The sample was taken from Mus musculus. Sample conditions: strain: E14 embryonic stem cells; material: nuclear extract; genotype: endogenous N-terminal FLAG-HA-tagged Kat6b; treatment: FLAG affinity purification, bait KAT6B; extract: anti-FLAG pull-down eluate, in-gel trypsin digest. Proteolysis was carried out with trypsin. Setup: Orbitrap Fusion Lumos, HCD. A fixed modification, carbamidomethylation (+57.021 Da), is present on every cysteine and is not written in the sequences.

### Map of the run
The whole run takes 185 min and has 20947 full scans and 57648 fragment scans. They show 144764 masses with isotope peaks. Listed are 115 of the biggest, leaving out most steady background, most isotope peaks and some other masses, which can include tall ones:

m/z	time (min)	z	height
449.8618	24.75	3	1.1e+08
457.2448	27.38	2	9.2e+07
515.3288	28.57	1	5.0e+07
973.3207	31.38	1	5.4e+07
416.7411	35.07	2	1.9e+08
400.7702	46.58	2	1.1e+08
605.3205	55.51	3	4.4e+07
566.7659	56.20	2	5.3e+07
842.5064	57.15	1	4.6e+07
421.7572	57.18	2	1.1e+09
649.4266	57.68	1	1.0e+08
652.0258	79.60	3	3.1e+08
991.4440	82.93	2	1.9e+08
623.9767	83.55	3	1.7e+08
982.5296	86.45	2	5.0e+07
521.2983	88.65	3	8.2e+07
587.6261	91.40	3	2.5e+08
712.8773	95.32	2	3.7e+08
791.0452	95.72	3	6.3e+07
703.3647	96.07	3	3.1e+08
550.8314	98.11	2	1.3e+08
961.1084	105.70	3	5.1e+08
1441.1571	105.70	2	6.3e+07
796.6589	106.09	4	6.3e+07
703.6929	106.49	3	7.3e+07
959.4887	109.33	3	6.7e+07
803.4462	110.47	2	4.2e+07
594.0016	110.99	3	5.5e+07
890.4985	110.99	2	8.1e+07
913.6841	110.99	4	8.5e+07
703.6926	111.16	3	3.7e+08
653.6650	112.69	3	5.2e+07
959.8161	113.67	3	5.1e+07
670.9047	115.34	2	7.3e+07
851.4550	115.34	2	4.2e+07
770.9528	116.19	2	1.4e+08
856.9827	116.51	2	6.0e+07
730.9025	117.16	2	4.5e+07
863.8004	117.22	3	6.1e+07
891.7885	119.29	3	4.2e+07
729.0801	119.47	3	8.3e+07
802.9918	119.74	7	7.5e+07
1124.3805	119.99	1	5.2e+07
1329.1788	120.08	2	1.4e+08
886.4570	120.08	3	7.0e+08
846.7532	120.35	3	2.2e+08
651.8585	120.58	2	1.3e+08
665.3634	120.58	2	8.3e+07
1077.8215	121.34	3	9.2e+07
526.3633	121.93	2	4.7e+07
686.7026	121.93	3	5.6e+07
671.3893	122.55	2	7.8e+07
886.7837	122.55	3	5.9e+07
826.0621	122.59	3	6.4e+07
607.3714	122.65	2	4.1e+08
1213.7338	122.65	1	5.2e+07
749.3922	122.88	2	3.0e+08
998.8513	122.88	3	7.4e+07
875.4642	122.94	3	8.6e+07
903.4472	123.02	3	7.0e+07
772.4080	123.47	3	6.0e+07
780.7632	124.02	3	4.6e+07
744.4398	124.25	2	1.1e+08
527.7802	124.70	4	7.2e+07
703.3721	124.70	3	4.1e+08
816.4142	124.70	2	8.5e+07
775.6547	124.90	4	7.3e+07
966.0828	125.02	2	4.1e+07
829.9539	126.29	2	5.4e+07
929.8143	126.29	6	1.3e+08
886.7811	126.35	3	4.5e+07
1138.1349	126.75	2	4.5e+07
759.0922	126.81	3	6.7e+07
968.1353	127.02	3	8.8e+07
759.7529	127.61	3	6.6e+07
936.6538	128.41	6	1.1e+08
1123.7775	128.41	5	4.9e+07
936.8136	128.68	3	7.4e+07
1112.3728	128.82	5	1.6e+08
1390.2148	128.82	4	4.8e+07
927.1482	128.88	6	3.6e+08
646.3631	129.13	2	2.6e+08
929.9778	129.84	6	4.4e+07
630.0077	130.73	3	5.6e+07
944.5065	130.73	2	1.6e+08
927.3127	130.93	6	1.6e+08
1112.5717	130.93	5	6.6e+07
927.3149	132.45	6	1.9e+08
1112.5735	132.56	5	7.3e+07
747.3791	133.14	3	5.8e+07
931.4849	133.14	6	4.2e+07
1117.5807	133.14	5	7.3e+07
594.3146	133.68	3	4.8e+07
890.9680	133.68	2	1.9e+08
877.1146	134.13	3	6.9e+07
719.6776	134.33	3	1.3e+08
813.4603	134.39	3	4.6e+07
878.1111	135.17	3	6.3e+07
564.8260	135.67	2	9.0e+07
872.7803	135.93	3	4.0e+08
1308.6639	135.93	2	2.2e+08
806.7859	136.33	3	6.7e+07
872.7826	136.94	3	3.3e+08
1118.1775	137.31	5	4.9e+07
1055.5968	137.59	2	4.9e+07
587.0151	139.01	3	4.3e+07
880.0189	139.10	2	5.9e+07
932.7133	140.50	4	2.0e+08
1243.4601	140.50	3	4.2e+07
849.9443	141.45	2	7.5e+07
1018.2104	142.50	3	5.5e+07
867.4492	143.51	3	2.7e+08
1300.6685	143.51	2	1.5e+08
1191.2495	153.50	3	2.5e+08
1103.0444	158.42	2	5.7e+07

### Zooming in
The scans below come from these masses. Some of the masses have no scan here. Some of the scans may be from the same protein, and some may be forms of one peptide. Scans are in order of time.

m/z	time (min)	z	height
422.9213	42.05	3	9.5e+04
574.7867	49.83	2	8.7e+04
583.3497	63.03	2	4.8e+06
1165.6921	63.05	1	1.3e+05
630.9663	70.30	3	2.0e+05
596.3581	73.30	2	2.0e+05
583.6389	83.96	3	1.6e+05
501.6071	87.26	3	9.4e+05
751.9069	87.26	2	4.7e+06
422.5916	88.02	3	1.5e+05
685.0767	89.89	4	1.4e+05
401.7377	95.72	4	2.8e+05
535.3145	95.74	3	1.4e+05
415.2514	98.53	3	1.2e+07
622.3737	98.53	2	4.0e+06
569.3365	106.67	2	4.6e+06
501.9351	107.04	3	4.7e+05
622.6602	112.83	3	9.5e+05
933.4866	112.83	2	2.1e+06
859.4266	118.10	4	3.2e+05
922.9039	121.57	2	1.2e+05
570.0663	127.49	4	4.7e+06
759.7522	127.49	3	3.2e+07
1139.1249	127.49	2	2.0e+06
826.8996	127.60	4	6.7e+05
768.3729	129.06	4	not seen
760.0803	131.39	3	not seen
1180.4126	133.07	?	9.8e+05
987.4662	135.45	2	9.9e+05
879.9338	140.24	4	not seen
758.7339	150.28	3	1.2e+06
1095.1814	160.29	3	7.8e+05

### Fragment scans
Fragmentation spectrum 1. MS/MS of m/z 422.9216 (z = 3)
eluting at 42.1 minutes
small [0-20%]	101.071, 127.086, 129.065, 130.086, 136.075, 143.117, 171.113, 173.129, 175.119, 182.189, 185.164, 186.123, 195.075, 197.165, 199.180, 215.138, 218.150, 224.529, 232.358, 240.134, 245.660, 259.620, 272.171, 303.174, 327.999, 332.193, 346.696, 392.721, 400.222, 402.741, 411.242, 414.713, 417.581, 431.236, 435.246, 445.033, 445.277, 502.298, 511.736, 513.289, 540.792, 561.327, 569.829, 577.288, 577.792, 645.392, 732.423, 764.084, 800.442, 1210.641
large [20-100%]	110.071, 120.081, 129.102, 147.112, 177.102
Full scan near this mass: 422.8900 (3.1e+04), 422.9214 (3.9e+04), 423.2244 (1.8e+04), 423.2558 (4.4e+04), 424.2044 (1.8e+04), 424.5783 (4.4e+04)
Top hit: KLGVHSSILNAK (0.99)
Ion assignments:
| m/z | ion |
|---|---|
| 110.071 | immonium H |
| 129.102 | y1-H2O |
| 130.086 | y1-NH3 |
| 147.112 | y1 |
| 218.150 | y2 |
| 303.174 | b6-NH3^2+ |
| 332.193 | y3 |
| 402.741 | b8-H2O^2+ |
| 435.246 | y8^2+ |
| 445.277 | y4 |
| 513.289 | y10^2+ |
| 569.829 | y11^2+ |
| 645.392 | y6 |
| 732.423 | y7 |

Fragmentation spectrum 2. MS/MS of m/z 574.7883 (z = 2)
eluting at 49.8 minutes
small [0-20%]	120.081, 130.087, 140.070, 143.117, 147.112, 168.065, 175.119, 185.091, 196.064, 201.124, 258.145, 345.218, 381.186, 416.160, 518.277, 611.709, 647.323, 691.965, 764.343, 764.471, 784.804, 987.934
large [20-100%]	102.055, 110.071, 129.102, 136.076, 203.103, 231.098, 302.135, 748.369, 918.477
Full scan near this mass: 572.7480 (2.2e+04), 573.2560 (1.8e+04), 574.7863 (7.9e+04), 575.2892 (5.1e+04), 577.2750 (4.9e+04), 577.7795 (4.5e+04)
Top hit: TEAVTEIQ[Deamidated]EK (0.95)
Ion assignments:
| m/z | ion |
|---|---|
| 102.055 | immonium E |
| 129.102 | y1-H2O |
| 130.087 | y1-NH3 |
| 147.112 | y1 |
| 201.124 | int VT |
| 203.103 | a2 |
| 231.098 | b2 |
| 258.145 | y2-H2O |
| 302.135 | b3 |
| 518.277 | y4 |
| 647.323 | y5 |
| 748.369 | y6 |
| 918.477 | y8 |

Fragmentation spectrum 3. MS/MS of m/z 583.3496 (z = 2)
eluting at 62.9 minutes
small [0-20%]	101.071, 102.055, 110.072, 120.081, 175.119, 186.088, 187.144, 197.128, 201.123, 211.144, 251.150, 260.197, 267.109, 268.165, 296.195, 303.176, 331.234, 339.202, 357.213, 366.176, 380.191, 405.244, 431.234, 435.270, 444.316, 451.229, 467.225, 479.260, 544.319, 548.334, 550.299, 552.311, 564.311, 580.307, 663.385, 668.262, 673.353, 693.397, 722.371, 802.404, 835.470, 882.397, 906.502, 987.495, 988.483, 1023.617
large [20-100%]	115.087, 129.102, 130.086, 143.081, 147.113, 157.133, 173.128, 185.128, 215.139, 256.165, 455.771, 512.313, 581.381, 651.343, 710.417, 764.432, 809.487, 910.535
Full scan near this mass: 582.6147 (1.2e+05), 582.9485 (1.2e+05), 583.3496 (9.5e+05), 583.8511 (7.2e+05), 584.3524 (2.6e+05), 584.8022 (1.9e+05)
Top hit: AAITVEHLAIK (0.99)
Ion assignments:
| m/z | ion |
|---|---|
| 102.055 | immonium E |
| 110.072 | immonium H |
| 115.087 | a2 |
| 129.102 | y1-H2O |
| 130.086 | y1-NH3 |
| 143.081 | b2 |
| 147.113 | y1 |
| 157.133 | int AI-CO |
| 173.128 | int TV-CO |
| 185.128 | int AI |
| 187.144 | int IT-CO |
| 197.128 | int IT-H2O |
| 201.123 | int TV |
| 215.139 | int IT |
| 251.150 | int HL |
| 256.165 | b3 |
| 260.197 | y2 |
| 267.109 | int EH |
| 331.234 | y3 |
| 339.202 | b4-H2O |
| 357.213 | b4 |
| 366.176 | int VEH |
| 380.191 | int EHL |
| 405.244 | y7^2+ |
| 435.270 | int HLAI |
| 444.316 | y4 |
| 451.229 | int EHLA |
| 455.771 | y8^2+ |
| 467.225 | int TVEH |
| 479.260 | int VEHL |
| 512.313 | y9^2+ |
| 581.381 | y5 |
| 693.397 | y6-NH3 |
| 710.417 | y6 |
| 809.487 | y7 |
| 835.470 | b8 |
| 906.502 | b9 |
| 910.535 | y8 |
| 1023.617 | y9 |

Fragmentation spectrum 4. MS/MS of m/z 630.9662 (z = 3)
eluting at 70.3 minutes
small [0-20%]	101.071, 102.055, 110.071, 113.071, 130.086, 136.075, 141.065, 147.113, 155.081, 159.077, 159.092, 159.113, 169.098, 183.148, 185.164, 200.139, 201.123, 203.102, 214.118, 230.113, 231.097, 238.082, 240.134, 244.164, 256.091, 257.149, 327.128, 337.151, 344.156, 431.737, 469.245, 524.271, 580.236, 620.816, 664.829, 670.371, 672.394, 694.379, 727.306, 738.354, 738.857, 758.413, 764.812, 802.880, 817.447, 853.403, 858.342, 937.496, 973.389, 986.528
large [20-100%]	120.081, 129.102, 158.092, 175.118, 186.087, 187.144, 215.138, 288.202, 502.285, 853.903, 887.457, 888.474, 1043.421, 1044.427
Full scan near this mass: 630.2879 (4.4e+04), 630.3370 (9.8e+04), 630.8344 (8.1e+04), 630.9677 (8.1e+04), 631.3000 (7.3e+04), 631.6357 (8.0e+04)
Top hit: NATEFDFEKDKYDIR (0.99)
Ion assignments:
| m/z | ion |
|---|---|
| 102.055 | immonium E |
| 120.081 | immonium F |
| 136.075 | immonium Y |
| 158.092 | a2 |
| 175.118 | y1 |
| 186.087 | b2 |
| 288.202 | y2 |
| 664.829 | y10^2+ |
| 694.379 | y5 |
| 738.354 | y11^2+ |
| 738.857 | y11^2+ iso1 |
| 802.880 | y12^2+ |
| 853.403 | y13^2+ |
| 853.903 | y13^2+ iso1 |
| 937.496 | y7 |

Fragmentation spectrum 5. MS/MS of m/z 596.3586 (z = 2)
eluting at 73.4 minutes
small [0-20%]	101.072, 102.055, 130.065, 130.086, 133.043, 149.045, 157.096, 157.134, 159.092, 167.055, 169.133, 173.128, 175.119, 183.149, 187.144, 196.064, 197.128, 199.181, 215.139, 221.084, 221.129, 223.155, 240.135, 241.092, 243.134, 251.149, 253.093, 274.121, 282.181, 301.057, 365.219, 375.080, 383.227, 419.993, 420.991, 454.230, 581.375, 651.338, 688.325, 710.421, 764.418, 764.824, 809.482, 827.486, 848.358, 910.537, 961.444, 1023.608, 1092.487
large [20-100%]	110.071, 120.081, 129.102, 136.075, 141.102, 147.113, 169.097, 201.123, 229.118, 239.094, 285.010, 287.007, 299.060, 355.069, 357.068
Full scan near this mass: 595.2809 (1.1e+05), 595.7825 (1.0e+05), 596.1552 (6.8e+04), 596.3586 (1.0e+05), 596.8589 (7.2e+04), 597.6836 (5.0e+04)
Relative to scan 3, the neutral mass is about 26.02 Da heavier. Recurring here: scan 3's y1, y5, y6, y7, y8 and y9. Shifted by that mass: scan 3's b2 to 169.097, b3 to 282.181, b4 to 383.227.
Top hit: [Delta:H(2)C(2)]-AAITVEHLAIK (0.60); else something else (0.40)
Ion assignments:
| m/z | ion |
|---|---|
| 102.055 | immonium E |
| 110.071 | immonium H |
| 129.102 | y1-H2O |
| 130.086 | y1-NH3 |
| 141.102 | a2 |
| 147.113 | y1 |
| 169.097 | b2 |
| 282.181 | b3 |
| 365.219 | b4-H2O |
| 383.227 | b4 |
| 581.375 | y5 |
| 710.421 | y6 |
| 809.482 | y7 |
| 910.537 | y8 |
| 1023.608 | y9 |

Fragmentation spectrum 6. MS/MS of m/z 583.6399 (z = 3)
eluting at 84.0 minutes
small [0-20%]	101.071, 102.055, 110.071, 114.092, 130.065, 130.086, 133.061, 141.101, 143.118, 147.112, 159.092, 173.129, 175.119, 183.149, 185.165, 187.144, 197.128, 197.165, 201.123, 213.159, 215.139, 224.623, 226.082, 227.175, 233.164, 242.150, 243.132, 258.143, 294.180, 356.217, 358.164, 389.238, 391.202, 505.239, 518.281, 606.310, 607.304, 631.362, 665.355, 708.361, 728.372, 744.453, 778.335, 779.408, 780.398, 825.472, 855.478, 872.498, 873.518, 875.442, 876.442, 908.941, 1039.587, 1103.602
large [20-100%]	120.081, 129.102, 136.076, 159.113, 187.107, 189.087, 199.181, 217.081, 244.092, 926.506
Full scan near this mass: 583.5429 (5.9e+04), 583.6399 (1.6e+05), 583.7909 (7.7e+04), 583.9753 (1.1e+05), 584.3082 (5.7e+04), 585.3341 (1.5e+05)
Top hit: DQYKNEVQLLEIEK (0.99)
Ion assignments:
| m/z | ion |
|---|---|
| 101.071 | immonium Q |
| 102.055 | immonium E |
| 129.102 | y1-H2O |
| 130.086 | y1-NH3 |
| 136.076 | immonium Y |
| 147.112 | y1 |
| 226.082 | b2-H2O |
| 244.092 | b2 |
| 258.143 | y2-H2O |
| 356.217 | int LLE |
| 389.238 | y3 |
| 518.281 | y4 |
| 631.362 | y5 |
| 728.372 | b12-H2O^2+ |
| 744.453 | y6 |
| 778.335 | b6 |
| 855.478 | y7-NH3 |
| 872.498 | y7 |

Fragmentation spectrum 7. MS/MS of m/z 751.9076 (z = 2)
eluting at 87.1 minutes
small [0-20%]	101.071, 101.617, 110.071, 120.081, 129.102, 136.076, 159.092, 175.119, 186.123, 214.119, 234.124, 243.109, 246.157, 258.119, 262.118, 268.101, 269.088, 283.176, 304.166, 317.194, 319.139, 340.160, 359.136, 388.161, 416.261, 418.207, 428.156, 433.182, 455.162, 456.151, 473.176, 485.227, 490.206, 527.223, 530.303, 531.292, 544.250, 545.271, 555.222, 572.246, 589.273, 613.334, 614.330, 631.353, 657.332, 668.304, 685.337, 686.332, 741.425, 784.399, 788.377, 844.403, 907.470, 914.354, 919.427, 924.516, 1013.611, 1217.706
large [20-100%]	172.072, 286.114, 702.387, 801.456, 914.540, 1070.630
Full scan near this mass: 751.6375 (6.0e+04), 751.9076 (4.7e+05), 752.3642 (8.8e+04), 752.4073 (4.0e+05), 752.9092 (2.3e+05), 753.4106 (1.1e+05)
Top hit: NGNFGVLVATNVAAR (0.99)
Ion assignments:
| m/z | ion |
|---|---|
| 120.081 | immonium F |
| 172.072 | b2 |
| 175.119 | y1 |
| 186.123 | int NV-CO |
| 214.119 | int NV |
| 234.124 | int NF-CO |
| 246.157 | y2 |
| 258.119 | a3 |
| 262.118 | int NF |
| 268.101 | b3-H2O |
| 269.088 | b3-NH3 |
| 286.114 | b3 |
| 304.166 | int FGV |
| 317.194 | y3 |
| 319.139 | int GNF |
| 416.261 | y4 |
| 418.207 | int NFGV |
| 433.182 | b4 |
| 473.176 | b5-NH3 |
| 490.206 | b5 |
| 530.303 | y5 |
| 572.246 | b6-NH3 |
| 589.273 | b6 |
| 613.334 | y6-H2O |
| 614.330 | y6-NH3 |
| 631.353 | y6 |
| 685.337 | b7-NH3 |
| 702.387 | y7 |
| 784.399 | b8-NH3 |
| 801.456 | y8 |
| 914.540 | y9 |
| 1013.611 | y10 |
| 1070.630 | y11 |
| 1217.706 | y12 |

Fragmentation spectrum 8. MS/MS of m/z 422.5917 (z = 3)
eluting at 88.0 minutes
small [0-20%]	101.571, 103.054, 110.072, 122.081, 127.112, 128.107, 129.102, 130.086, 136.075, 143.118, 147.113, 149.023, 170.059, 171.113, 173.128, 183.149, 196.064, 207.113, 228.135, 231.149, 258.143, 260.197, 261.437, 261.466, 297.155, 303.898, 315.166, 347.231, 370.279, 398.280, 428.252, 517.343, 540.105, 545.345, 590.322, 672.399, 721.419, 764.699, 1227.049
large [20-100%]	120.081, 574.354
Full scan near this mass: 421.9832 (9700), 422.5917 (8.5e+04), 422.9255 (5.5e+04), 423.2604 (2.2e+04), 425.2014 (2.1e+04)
Top hit: KVAVFFGGLSIK (0.99)
Ion assignments:
| m/z | ion |
|---|---|
| 120.081 | immonium F |
| 129.102 | y1-H2O |
| 130.086 | y1-NH3 |
| 143.118 | int VA-CO |
| 147.113 | y1 |
| 171.113 | int VA |
| 228.135 | int GGL |
| 258.143 | int GLS |
| 260.197 | y2 |
| 315.166 | int GGLS |
| 347.231 | y3 |
| 370.279 | a4 |
| 398.280 | b4 |
| 517.343 | y5 |
| 545.345 | b5 |
| 574.354 | y6 |
| 721.419 | y7 |

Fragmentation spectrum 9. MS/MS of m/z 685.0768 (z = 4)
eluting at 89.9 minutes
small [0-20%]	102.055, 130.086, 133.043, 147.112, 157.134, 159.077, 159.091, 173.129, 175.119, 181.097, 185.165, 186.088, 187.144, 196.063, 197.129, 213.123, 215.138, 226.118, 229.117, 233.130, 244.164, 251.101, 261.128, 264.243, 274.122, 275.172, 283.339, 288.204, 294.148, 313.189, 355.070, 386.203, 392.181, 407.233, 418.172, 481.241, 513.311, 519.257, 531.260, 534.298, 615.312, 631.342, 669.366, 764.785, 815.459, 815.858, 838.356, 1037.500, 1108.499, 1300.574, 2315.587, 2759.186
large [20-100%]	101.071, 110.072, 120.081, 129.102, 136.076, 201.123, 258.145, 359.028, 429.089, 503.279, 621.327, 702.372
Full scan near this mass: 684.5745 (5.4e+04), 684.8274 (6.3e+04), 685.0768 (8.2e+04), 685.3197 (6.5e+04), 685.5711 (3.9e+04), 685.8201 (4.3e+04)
Top hit: TGVCICFYQNKEEYQLAQVEQK at M+2 (0.95)
Ion assignments:
| m/z | ion |
|---|---|
| 101.071 | immonium Q |
| 102.055 | immonium E |
| 120.081 | immonium F |
| 129.102 | y1-H2O |
| 130.086 | y1-NH3 |
| 133.043 | immonium C(cam) |
| 136.076 | immonium Y |
| 147.112 | y1 |
| 159.077 | b2 |
| 258.145 | b3 |
| 275.172 | y2 |
| 313.189 | int QLA |
| 386.203 | y3-H2O |
| 418.172 | b4 |
| 503.279 | y4 |
| 531.260 | b5 |
| 631.342 | y5 |
| 702.372 | y6 |
| 815.459 | y7 |
| 838.356 | b7 |
| 1108.499 | b18-NH3^2+ |

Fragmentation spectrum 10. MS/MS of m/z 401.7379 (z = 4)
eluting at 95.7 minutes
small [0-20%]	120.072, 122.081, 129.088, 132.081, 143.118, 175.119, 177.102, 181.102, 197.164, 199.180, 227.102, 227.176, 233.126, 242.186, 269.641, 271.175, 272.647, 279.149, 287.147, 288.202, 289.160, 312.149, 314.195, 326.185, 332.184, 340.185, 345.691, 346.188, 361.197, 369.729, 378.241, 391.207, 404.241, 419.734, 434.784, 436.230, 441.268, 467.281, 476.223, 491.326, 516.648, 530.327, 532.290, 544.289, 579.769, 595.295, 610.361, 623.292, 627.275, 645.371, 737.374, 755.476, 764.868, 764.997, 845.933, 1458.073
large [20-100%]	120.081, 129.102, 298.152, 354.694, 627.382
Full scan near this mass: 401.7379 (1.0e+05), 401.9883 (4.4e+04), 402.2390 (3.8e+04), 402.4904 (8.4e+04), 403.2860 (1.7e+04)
Top hit: GFRDFLLKPELLR (0.99)
Ion assignments:
| m/z | ion |
|---|---|
| 120.081 | immonium F |
| 175.119 | y1 |
| 177.102 | a2 |
| 181.102 | b3^2+ |
| 199.180 | int LL-CO |
| 227.102 | int PE |
| 227.176 | int LL |
| 242.186 | int LK |
| 271.175 | y2-NH3 |
| 288.202 | y2 |
| 312.149 | b5^2+ |
| 314.195 | y5^2+ |
| 340.185 | int PEL |
| 361.197 | b3 |
| 369.729 | y6-NH3^2+ |
| 378.241 | y6^2+ |
| 434.784 | y7^2+ |
| 467.281 | y11^3+ |
| 476.223 | b4 |
| 491.326 | y8^2+ |
| 530.327 | y4 |
| 532.290 | int RDFL |
| 595.295 | a5 |
| 610.361 | y5-NH3 |
| 623.292 | b5 |
| 627.382 | y5 |
| 755.476 | y6 |

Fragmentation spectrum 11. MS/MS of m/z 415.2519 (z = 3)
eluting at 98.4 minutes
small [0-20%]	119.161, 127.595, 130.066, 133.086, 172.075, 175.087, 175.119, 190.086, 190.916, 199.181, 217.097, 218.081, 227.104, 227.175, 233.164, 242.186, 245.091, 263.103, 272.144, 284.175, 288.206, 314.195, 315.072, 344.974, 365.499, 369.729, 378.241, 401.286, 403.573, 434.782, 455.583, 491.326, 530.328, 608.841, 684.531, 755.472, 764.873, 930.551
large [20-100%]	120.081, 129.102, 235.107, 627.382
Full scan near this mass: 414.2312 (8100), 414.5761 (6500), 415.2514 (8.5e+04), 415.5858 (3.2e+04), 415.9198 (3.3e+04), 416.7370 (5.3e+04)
Against scan 10, the neutral mass is about 360.19 Da lighter. Shared peaks include that scan's y2, y4, y5, y5^2+, y6, y6^2+, y7^2+ and y8^2+. Moved by the same mass: that scan's b5 to 263.103 (b2 here).
Top hit: DFLLKPELLR (0.99)
Ion assignments:
| m/z | ion |
|---|---|
| 120.081 | immonium F |
| 175.119 | y1 |
| 199.181 | int LL-CO |
| 227.104 | int PE |
| 227.175 | int LL |
| 235.107 | a2 |
| 242.186 | int LK |
| 245.091 | b2-H2O |
| 263.103 | b2 |
| 288.206 | y2 |
| 314.195 | y5^2+ |
| 369.729 | y6-NH3^2+ |
| 378.241 | y6^2+ |
| 401.286 | y3 |
| 434.782 | y7^2+ |
| 491.326 | y8^2+ |
| 530.328 | y4 |
| 627.382 | y5 |
| 755.472 | y6 |

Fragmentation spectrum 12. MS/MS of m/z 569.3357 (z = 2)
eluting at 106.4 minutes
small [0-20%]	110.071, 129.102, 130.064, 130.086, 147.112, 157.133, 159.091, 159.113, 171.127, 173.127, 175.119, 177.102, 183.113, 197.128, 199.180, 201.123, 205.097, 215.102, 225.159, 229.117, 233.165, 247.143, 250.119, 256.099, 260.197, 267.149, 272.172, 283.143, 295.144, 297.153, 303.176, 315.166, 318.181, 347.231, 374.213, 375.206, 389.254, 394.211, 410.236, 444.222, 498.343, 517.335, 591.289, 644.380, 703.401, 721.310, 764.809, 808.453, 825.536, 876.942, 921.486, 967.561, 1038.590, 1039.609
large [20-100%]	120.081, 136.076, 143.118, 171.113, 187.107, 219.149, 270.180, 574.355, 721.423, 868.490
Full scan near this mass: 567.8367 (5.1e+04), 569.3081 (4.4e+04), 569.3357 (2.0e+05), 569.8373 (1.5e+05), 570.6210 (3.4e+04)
Relative to scan 8, the neutral mass is about 128.10 Da lighter. Recurring here: that scan's y1, y2, y3, y5, y6 and y7. Shifted by that mass: scan 8's b4 to 270.180 (b3 here).
Top hit: VAVFFGGLSIK (0.99)
Ion assignments:
| m/z | ion |
|---|---|
| 120.081 | immonium F |
| 129.102 | y1-H2O |
| 130.086 | y1-NH3 |
| 143.118 | a2 |
| 147.112 | y1 |
| 171.113 | b2 |
| 173.127 | int LS-CO |
| 177.102 | int FG-CO |
| 183.113 | int LS-H2O |
| 201.123 | int LS |
| 205.097 | int FG |
| 219.149 | int VF-CO |
| 247.143 | int VF |
| 260.197 | y2 |
| 267.149 | int FF-CO |
| 270.180 | b3 |
| 295.144 | int FF |
| 315.166 | int GGLS |
| 318.181 | int AVF |
| 347.231 | y3 |
| 394.211 | int VFF |
| 517.335 | y5 |
| 574.355 | y6 |
| 721.423 | y7 |
| 868.490 | y8 |
| 967.561 | y9 |
| 1038.590 | y10 |

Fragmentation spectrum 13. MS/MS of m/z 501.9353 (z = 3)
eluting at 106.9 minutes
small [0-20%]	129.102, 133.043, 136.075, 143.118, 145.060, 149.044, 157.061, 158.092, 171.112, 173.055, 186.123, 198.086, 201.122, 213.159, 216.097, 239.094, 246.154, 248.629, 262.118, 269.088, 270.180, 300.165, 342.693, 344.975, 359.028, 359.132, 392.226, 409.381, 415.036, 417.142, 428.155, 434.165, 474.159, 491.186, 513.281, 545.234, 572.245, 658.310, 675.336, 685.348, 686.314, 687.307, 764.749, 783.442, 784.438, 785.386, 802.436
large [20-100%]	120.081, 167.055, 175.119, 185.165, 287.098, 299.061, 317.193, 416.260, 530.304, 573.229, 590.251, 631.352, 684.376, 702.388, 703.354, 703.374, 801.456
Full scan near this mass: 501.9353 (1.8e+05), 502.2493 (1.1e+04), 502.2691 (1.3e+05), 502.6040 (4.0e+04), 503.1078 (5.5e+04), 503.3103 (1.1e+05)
Against scan 7, this peptide measures about 0.98 Da heavier. Recurring here: scan 7's y1, y2, y3, y4, y5, y6, y7 and y8. Moved by the same mass: scan 7's b2 to 173.055, b3 to 287.098, b4 to 434.165, b5 to 491.186, b6 to 590.251.
Top hit: N[Deamidated]GNFGVLVATNVAAR (0.75); else NGN[Deamidated]FGVLVATNVAAR (0.10); else something else (0.15)
Localization is not certain.
Ion assignments, assuming the first:
| m/z | ion |
|---|---|
| 120.081 | immonium F |
| 143.118 | int VA-CO |
| 145.060 | a2 |
| 158.092 | y1-NH3 |
| 171.112 | int VA |
| 173.055 | b2 |
| 175.119 | y1 |
| 185.165 | int VL-CO |
| 198.086 | int TN-H2O |
| 213.159 | int VL |
| 216.097 | int TN |
| 246.154 | y2 |
| 262.118 | int NF |
| 269.088 | b3-H2O |
| 270.180 | int GVL |
| 287.098 | b3 |
| 300.165 | y3-NH3 |
| 317.193 | y3 |
| 342.693 | y7-H2O^2+ |
| 392.226 | y8-H2O^2+ |
| 416.260 | y4 |
| 417.142 | b4-NH3 |
| 434.165 | b4 |
| 474.159 | b5-NH3 |
| 491.186 | b5 |
| 513.281 | y5-NH3 |
| 530.304 | y5 |
| 572.245 | b6-H2O |
| 573.229 | b6-NH3 |
| 590.251 | b6 |
| 631.352 | y6 |
| 684.376 | y7-H2O |
| 686.314 | b7-NH3 |
| 702.388 | y7 |
| 783.442 | y8-H2O |
| 785.386 | b8-NH3 |
| 801.456 | y8 |

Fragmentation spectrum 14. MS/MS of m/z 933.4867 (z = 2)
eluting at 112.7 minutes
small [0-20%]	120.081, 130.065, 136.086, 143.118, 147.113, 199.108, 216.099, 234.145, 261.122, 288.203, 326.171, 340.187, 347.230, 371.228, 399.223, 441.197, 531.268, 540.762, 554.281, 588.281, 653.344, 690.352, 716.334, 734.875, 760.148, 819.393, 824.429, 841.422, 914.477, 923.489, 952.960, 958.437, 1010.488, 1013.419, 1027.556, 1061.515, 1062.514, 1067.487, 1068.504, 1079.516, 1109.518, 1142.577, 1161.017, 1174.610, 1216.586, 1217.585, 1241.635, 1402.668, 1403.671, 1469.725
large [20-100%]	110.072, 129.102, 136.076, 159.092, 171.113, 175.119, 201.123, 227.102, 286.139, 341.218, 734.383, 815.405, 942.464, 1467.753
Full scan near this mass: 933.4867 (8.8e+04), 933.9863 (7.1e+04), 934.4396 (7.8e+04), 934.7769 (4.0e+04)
Top hit: GLDIPEVDLVVQSCPPK (0.99)
Ion assignments:
| m/z | ion |
|---|---|
| 129.102 | y1-H2O |
| 143.118 | a2 |
| 147.113 | y1 |
| 171.113 | b2 |
| 286.139 | b3 |
| 326.171 | int DIP |
| 340.187 | int IPE |
| 341.218 | y3 |
| 371.228 | a4 |
| 399.223 | b4 |
| 441.197 | int PEVD |
| 554.281 | int PEVDL |
| 588.281 | y5 |
| 653.344 | int PEVDLV |
| 716.334 | y6 |
| 734.383 | y13^2+ |
| 815.405 | y7 |
| 914.477 | y8 |
| 1027.556 | y9 |
| 1142.577 | y10 |
| 1467.753 | y13 |

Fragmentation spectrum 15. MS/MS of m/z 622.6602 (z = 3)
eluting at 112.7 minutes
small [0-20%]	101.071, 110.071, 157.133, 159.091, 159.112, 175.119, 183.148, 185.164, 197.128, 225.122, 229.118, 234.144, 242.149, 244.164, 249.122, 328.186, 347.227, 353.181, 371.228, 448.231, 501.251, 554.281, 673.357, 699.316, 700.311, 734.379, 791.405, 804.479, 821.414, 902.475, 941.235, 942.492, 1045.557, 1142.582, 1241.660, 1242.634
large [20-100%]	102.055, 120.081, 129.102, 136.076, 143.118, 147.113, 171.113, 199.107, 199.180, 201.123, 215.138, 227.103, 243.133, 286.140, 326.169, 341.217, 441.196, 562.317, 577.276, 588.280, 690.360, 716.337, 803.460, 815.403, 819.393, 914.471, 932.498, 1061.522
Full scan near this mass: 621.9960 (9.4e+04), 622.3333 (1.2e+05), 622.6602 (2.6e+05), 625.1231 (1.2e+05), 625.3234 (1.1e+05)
The same neutral mass as scan 14, in a different charge state and at about the same time. Recurring here: that scan's y1, y3, y5, y6, y7, y8, y10 and y13^2+.
Top hit: GLDIPEVDLVVQSCPPK (0.99)
Ion assignments:
| m/z | ion |
|---|---|
| 101.071 | immonium Q |
| 102.055 | immonium E |
| 129.102 | y1-H2O |
| 143.118 | a2 |
| 147.113 | y1 |
| 171.113 | b2 |
| 244.164 | y2 |
| 286.140 | b3 |
| 326.169 | int DIP |
| 328.186 | int VDL |
| 341.217 | y3 |
| 441.196 | int PEVD |
| 501.251 | y4 |
| 554.281 | int PEVDL |
| 588.280 | y5 |
| 699.316 | y6-NH3 |
| 716.337 | y6 |
| 734.379 | y13^2+ |
| 815.403 | y7 |
| 821.414 | b8-H2O |
| 914.471 | y8 |
| 1142.582 | y10 |
| 1241.660 | y11 |

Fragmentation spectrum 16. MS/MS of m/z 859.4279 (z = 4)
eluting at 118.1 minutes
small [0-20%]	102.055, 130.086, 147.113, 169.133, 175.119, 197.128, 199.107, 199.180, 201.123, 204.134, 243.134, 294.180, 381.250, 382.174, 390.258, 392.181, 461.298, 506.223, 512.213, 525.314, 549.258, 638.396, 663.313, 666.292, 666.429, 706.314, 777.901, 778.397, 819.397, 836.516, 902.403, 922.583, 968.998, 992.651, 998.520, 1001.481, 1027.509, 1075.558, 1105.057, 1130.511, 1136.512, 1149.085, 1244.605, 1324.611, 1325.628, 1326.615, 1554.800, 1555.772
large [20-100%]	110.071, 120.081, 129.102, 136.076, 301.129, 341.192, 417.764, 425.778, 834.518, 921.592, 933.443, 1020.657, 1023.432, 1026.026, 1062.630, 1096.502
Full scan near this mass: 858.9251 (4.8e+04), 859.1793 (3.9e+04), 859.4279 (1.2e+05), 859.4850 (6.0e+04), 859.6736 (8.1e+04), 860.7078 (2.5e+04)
Top hit: KFM[Oxidation]QDPMEIFVDDETKLTLHGLQQYYVK at M+2 (0.90)
Ion assignments:
| m/z | ion |
|---|---|
| 102.055 | immonium E |
| 110.071 | immonium H |
| 120.081 | immonium F |
| 129.102 | y1-H2O |
| 130.086 | y1-NH3 |
| 136.076 | immonium Y |
| 147.113 | y1 |
| 382.174 | b6^2+ |
| 512.213 | b8^2+ |
| 666.292 | b5 |
| 998.520 | y8 |
| 1023.432 | b8 |
| 1026.026 | y17^2+ |
| 1075.558 | y18^2+ |
| 1136.512 | b9 |
| 1149.085 | y19^2+ |

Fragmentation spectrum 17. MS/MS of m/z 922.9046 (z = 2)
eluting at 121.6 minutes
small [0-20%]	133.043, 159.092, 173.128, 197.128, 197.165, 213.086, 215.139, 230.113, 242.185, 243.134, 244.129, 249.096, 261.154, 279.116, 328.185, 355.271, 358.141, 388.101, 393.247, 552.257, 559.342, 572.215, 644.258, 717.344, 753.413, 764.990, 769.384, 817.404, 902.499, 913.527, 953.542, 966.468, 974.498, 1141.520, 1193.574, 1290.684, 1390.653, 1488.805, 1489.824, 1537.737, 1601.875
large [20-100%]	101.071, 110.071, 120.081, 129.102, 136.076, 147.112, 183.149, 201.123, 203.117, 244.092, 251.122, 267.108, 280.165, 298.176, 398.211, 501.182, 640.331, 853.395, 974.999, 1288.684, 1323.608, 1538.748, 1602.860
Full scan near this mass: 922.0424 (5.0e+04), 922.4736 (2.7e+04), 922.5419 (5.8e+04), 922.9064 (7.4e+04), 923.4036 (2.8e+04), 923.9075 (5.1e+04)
Top hit: FMQDPMEIFVDDETK (0.90)
Ion assignments:
| m/z | ion |
|---|---|
| 101.071 | immonium Q |
| 120.081 | immonium F |
| 129.102 | y1-H2O |
| 147.112 | y1 |
| 251.122 | a2 |
| 279.116 | b2 |
| 853.395 | y7 |
| 966.468 | y8 |
| 1323.608 | y11 |

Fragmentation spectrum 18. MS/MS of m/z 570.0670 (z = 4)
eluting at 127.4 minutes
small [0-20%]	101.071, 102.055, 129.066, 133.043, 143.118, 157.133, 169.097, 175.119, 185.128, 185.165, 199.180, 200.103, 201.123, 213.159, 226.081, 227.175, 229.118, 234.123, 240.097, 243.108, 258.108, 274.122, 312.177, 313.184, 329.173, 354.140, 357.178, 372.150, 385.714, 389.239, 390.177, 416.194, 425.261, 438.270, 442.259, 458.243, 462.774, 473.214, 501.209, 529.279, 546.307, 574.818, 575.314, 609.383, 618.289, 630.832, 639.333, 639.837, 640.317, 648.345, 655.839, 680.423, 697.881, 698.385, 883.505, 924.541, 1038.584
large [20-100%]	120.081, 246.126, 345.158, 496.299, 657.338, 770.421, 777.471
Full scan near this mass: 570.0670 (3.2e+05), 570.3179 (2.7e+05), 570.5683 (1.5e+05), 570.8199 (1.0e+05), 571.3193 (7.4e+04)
Top hit: CIALAQLLVEQNFPAIAIHR (0.99)
Ion assignments:
| m/z | ion |
|---|---|
| 101.071 | immonium Q |
| 102.055 | immonium E |
| 120.081 | immonium F |
| 133.043 | a1 |
| 157.133 | int IA-CO |
| 169.097 | int PA |
| 175.119 | y1 |
| 185.128 | int IA |
| 185.165 | int LV-CO |
| 199.180 | int LL-CO |
| 200.103 | int AQ |
| 201.123 | int VE-CO |
| 213.159 | int LV |
| 227.175 | int LL |
| 229.118 | int VE |
| 240.097 | int EQ-H2O |
| 243.108 | int QN |
| 246.126 | a2 |
| 258.108 | int EQ |
| 274.122 | b2 |
| 312.177 | y2 |
| 313.184 | int LAQ |
| 345.158 | b3 |
| 354.140 | int EQN-H2O |
| 357.178 | int VEQ |
| 372.150 | int EQN |
| 389.239 | y7^2+ |
| 390.177 | int QNF |
| 425.261 | y3 |
| 458.243 | b4 |
| 462.774 | y8^2+ |
| 496.299 | y4 |
| 529.279 | b5 |
| 575.314 | y10-NH3^2+ |
| 609.383 | y5 |
| 639.333 | b6-H2O |
| 639.837 | y11-NH3^2+ |
| 640.317 | b6-NH3 |
| 648.345 | y11^2+ |
| 657.338 | b6 |
| 680.423 | y6 |
| 697.881 | y12^2+ |
| 698.385 | y12^2+ iso1 |
| 770.421 | b7 |
| 777.471 | y7 |
| 883.505 | b8 |
| 924.541 | y8 |
| 1038.584 | y9 |

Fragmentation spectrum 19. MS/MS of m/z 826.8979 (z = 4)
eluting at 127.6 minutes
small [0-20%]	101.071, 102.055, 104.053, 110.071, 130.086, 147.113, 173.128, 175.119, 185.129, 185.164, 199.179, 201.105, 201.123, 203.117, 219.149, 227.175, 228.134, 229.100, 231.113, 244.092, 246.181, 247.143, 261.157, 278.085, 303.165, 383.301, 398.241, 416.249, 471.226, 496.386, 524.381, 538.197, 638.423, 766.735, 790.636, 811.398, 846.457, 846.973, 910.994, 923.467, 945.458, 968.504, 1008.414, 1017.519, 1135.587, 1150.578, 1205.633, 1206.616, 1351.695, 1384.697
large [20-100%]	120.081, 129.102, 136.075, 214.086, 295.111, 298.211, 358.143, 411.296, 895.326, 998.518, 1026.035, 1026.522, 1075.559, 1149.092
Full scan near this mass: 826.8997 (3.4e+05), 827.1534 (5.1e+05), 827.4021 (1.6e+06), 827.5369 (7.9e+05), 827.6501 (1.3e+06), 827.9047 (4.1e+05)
Top hit: FM[Oxidation]QDPMEIFVDDETKLTLHGLQQYYVK (0.90)
Ion assignments:
| m/z | ion |
|---|---|
| 101.071 | immonium Q |
| 102.055 | immonium E |
| 104.053 | immonium M |
| 110.071 | immonium H |
| 120.081 | immonium F |
| 129.102 | y1-H2O |
| 130.086 | y1-NH3 |
| 136.075 | immonium Y |
| 147.113 | y1 |
| 201.105 | int PM-CO |
| 219.149 | int FV-CO |
| 229.100 | int PM |
| 231.113 | b2-CH4SO |
| 244.092 | int QD |
| 246.181 | y2 |
| 247.143 | int FV |
| 295.111 | b2 |
| 358.143 | int PME |
| 471.226 | int PMEI |
| 538.197 | b4 |
| 811.398 | y6-NH3 |
| 895.326 | b7 |
| 910.994 | y15^2+ |
| 968.504 | y16^2+ |
| 998.518 | y8 |
| 1008.414 | b8 |
| 1017.519 | y17-NH3^2+ |
| 1026.035 | y17^2+ |
| 1075.559 | y18^2+ |
| 1135.587 | y9 |
| 1149.092 | y19^2+ |
| 1205.633 | y20^2+ |

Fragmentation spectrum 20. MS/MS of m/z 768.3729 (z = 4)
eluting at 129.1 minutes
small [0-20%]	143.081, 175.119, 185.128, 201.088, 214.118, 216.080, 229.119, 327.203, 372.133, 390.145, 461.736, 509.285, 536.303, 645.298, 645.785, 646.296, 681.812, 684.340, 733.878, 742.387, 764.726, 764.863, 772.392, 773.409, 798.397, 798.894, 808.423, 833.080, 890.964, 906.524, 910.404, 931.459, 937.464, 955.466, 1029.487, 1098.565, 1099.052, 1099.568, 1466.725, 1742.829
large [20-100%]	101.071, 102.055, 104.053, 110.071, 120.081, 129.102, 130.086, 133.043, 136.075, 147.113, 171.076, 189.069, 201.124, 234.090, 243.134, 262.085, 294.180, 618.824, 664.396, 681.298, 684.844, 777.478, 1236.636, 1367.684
Top hit: no confident match

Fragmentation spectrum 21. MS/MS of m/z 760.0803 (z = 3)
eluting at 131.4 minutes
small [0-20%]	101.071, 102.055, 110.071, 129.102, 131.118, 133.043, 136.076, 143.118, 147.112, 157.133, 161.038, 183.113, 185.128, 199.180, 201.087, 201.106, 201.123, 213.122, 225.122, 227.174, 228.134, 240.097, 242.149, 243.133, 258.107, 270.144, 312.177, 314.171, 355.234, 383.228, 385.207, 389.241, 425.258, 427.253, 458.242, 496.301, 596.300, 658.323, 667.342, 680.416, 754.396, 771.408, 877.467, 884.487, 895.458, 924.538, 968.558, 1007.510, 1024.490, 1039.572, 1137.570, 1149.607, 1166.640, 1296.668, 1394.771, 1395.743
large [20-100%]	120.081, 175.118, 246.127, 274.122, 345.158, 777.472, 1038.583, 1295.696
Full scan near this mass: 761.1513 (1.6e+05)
Against scan 18, the neutral mass is about 0.98 Da heavier. Shared peaks include that scan's y2, y3, y4, y6, y7, y7^2+, y8 and y9. Shifted by that mass: that scan's b6 to 658.323, b7 to 771.408, b8 to 884.487.
Top hit: CIALAQ[Deamidated]LLVEQNFPAIAIHR (0.98)
Ion assignments:
| m/z | ion |
|---|---|
| 101.071 | immonium Q |
| 102.055 | immonium E |
| 110.071 | immonium H |
| 120.081 | immonium F |
| 133.043 | a1 |
| 157.133 | int IA-CO |
| 175.118 | y1 |
| 185.128 | int IA |
| 199.180 | int LL-CO |
| 201.087 | int AQ[Deamidated] |
| 227.174 | int LL |
| 240.097 | int EQ-H2O |
| 243.133 | int Q[Deamidated]L |
| 246.127 | a2 |
| 258.107 | int EQ |
| 274.122 | b2 |
| 312.177 | y2 |
| 314.171 | int LAQ[Deamidated] |
| 345.158 | b3 |
| 385.207 | int ALAQ[Deamidated] |
| 389.241 | y7^2+ |
| 425.258 | y3 |
| 427.253 | int LAQ[Deamidated]L |
| 458.242 | b4 |
| 496.301 | y4 |
| 658.323 | b6 |
| 680.416 | y6 |
| 754.396 | parent-NH3^3+ |
| 771.408 | b7 |
| 777.472 | y7 |
| 884.487 | b8 |
| 924.538 | y8 |
| 1038.583 | y9 |
| 1149.607 | y10-NH3 |
| 1166.640 | y10 |
| 1295.696 | y11 |
| 1394.771 | y12 |

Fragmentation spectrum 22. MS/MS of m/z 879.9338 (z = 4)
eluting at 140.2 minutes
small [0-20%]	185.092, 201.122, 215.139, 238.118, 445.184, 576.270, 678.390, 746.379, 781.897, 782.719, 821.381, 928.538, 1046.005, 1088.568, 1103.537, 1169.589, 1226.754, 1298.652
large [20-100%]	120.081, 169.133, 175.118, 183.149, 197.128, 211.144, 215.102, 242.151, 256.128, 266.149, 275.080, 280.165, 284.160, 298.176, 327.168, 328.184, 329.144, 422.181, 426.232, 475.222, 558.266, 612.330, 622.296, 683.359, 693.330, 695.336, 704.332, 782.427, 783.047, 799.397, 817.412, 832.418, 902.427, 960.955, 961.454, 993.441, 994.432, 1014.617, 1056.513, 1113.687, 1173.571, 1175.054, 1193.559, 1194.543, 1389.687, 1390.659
Top hit: AAGELGIAVCNIPSAAVEETADSTVCHILNLYR at M+2 (0.85); else something else (0.15)
Ion assignments:
| m/z | ion |
|---|---|
| 175.118 | y1 |
| 238.118 | int PSA-H2O |
| 242.151 | int GIA |
| 256.128 | int PSA |
| 280.165 | int IPS-H2O |
| 298.176 | int IPS |
| 327.168 | int PSAA |
| 329.144 | b4 |
| 426.232 | int PSAAV |
| 445.184 | int AVCN |
| 612.330 | b7 |
| 678.390 | y5 |
| 683.359 | b8 |
| 782.427 | b9 |
| 782.719 | y21^3+ |
| 783.047 | y21^3+ iso1 |
| 928.538 | y7 |
| 960.955 | y16^2+ |
| 961.454 | y16^2+ iso1 |
| 1046.005 | y18^2+ |
| 1056.513 | b11 |
| 1088.568 | y8 |
| 1169.589 | b12 |
| 1173.571 | y21^2+ |

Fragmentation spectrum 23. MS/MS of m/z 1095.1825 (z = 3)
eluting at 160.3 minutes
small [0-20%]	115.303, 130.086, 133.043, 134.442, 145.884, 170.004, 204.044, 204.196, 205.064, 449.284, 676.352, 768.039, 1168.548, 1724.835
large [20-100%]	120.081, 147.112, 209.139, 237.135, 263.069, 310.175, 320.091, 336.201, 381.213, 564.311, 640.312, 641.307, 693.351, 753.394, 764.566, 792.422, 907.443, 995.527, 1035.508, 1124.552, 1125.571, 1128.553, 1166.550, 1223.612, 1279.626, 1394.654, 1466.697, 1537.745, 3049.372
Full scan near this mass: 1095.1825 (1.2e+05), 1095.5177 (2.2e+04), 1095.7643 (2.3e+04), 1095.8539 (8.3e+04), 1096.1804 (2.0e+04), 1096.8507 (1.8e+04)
Top hit: HVVLDEVDQMLDM[Oxidation]GFADQVEEILCVAYK at M+1 (0.99)
Ion assignments:
| m/z | ion |
|---|---|
| 120.081 | immonium F |
| 130.086 | y1-NH3 |
| 133.043 | immonium C(cam) |
| 147.112 | y1 |
| 205.064 | int M[Oxidation]G |
| 209.139 | a2 |
| 237.135 | b2 |
| 263.069 | int DM[Oxidation] |
| 310.175 | y2 |
| 320.091 | int DM[Oxidation]G |
| 336.201 | b3 |
| 381.213 | y3 |
| 449.284 | b4 |
| 564.311 | b5 |
| 640.312 | y5 |
| 676.352 | y11^2+ |
| 693.351 | b6 |
| 753.394 | y6 |
| 792.422 | b7 |
| 907.443 | b8 |
| 995.527 | y8 |
| 1035.508 | b9 |
| 1124.552 | y9 |
| 1166.550 | b10 |
| 1223.612 | y10 |
| 1279.626 | b11 |
| 1394.654 | b12 |
| 1466.697 | y12 |
| 1537.745 | y13 |
| 1724.835 | y15-NH3 |

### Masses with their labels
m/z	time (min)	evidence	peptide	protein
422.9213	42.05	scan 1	KLGVHSSILNAK	Morc3
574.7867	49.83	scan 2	TEAVTEIQ[Deamidated]EK	Ddx21
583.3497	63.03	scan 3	AAITVEHLAIK	Ddx21
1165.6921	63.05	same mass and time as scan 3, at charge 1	AAITVEHLAIK	Ddx21
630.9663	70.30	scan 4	NATEFDFEKDKYDIR	Morc3
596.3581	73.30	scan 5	[Delta:H(2)C(2)]-AAITVEHLAIK (uncertain)	Ddx21, if the peptide is right
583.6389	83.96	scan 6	DQYKNEVQLLEIEK	Morc3
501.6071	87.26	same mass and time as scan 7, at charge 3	NGNFGVLVATNVAAR	Ddx21
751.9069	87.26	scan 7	NGNFGVLVATNVAAR	Ddx21
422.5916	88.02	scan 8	KVAVFFGGLSIK	Ddx39b
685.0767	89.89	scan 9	TGVCICFYQNKEEYQLAQVEQK at M+2	Ddx21
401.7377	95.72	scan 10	GFRDFLLKPELLR	Ddx39b (or a close relative)
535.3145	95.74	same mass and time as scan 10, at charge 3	GFRDFLLKPELLR	Ddx39b (or a close relative)
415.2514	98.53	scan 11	DFLLKPELLR	Ddx39b (or a close relative)
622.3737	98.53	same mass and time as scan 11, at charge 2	DFLLKPELLR	Ddx39b (or a close relative)
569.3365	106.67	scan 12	VAVFFGGLSIK	Ddx39b
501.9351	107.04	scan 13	N[Deamidated]GNFGVLVATNVAAR (site uncertain)	Ddx21
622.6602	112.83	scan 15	GLDIPEVDLVVQSCPPK	Ddx21
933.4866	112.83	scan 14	GLDIPEVDLVVQSCPPK	Ddx21
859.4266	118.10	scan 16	KFM[Oxidation]QDPMEIFVDDETKLTLHGLQQYYVK at M+2	Ddx39b
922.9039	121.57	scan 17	FMQDPMEIFVDDETK	Ddx39b
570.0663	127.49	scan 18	CIALAQLLVEQNFPAIAIHR	Ddx39b
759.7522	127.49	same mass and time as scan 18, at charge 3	CIALAQLLVEQNFPAIAIHR	Ddx39b
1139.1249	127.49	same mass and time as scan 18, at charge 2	CIALAQLLVEQNFPAIAIHR	Ddx39b
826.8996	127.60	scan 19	FM[Oxidation]QDPMEIFVDDETKLTLHGLQQYYVK	Ddx39b
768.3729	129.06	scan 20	unassigned	-
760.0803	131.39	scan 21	CIALAQ[Deamidated]LLVEQNFPAIAIHR	Ddx39b
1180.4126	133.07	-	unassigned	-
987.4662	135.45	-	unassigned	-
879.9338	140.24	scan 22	AAGELGIAVCNIPSAAVEETADSTVCHILNLYR at M+2	Ctbp2
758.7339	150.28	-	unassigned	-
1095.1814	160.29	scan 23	HVVLDEVDQMLDM[Oxidation]GFADQVEEILCVAYK at M+1	Ddx21

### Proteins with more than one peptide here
- Scans 1, 4 and 6: 3 peptides of MORC family CW-type zinc finger protein 3 (Morc3, F7BJB9). These scans cover residues 206-220, 547-558 and 834-847 of its 942 residues.
- Scans 2, 3, 7, 9, 13, 14, 15 and 23: 6 peptides of Nucleolar RNA helicase 2 (Ddx21, Q9JIK5). These scans cover residues 407-434, 479-489, 557-588, 606-627 and 759-768 of its 851 residues. Scan 5 may belong here too.
- Scans 8, 10, 11, 12, 16, 17, 18, 19 and 21: 8 peptides of Spliceosome RNA helicase Ddx39b (Ddx39b, Q9Z1N5). These scans cover residues 46-58, 144-155, 241-268 and 300-319 of its 428 residues. 2 of the peptides could also come from a close relative.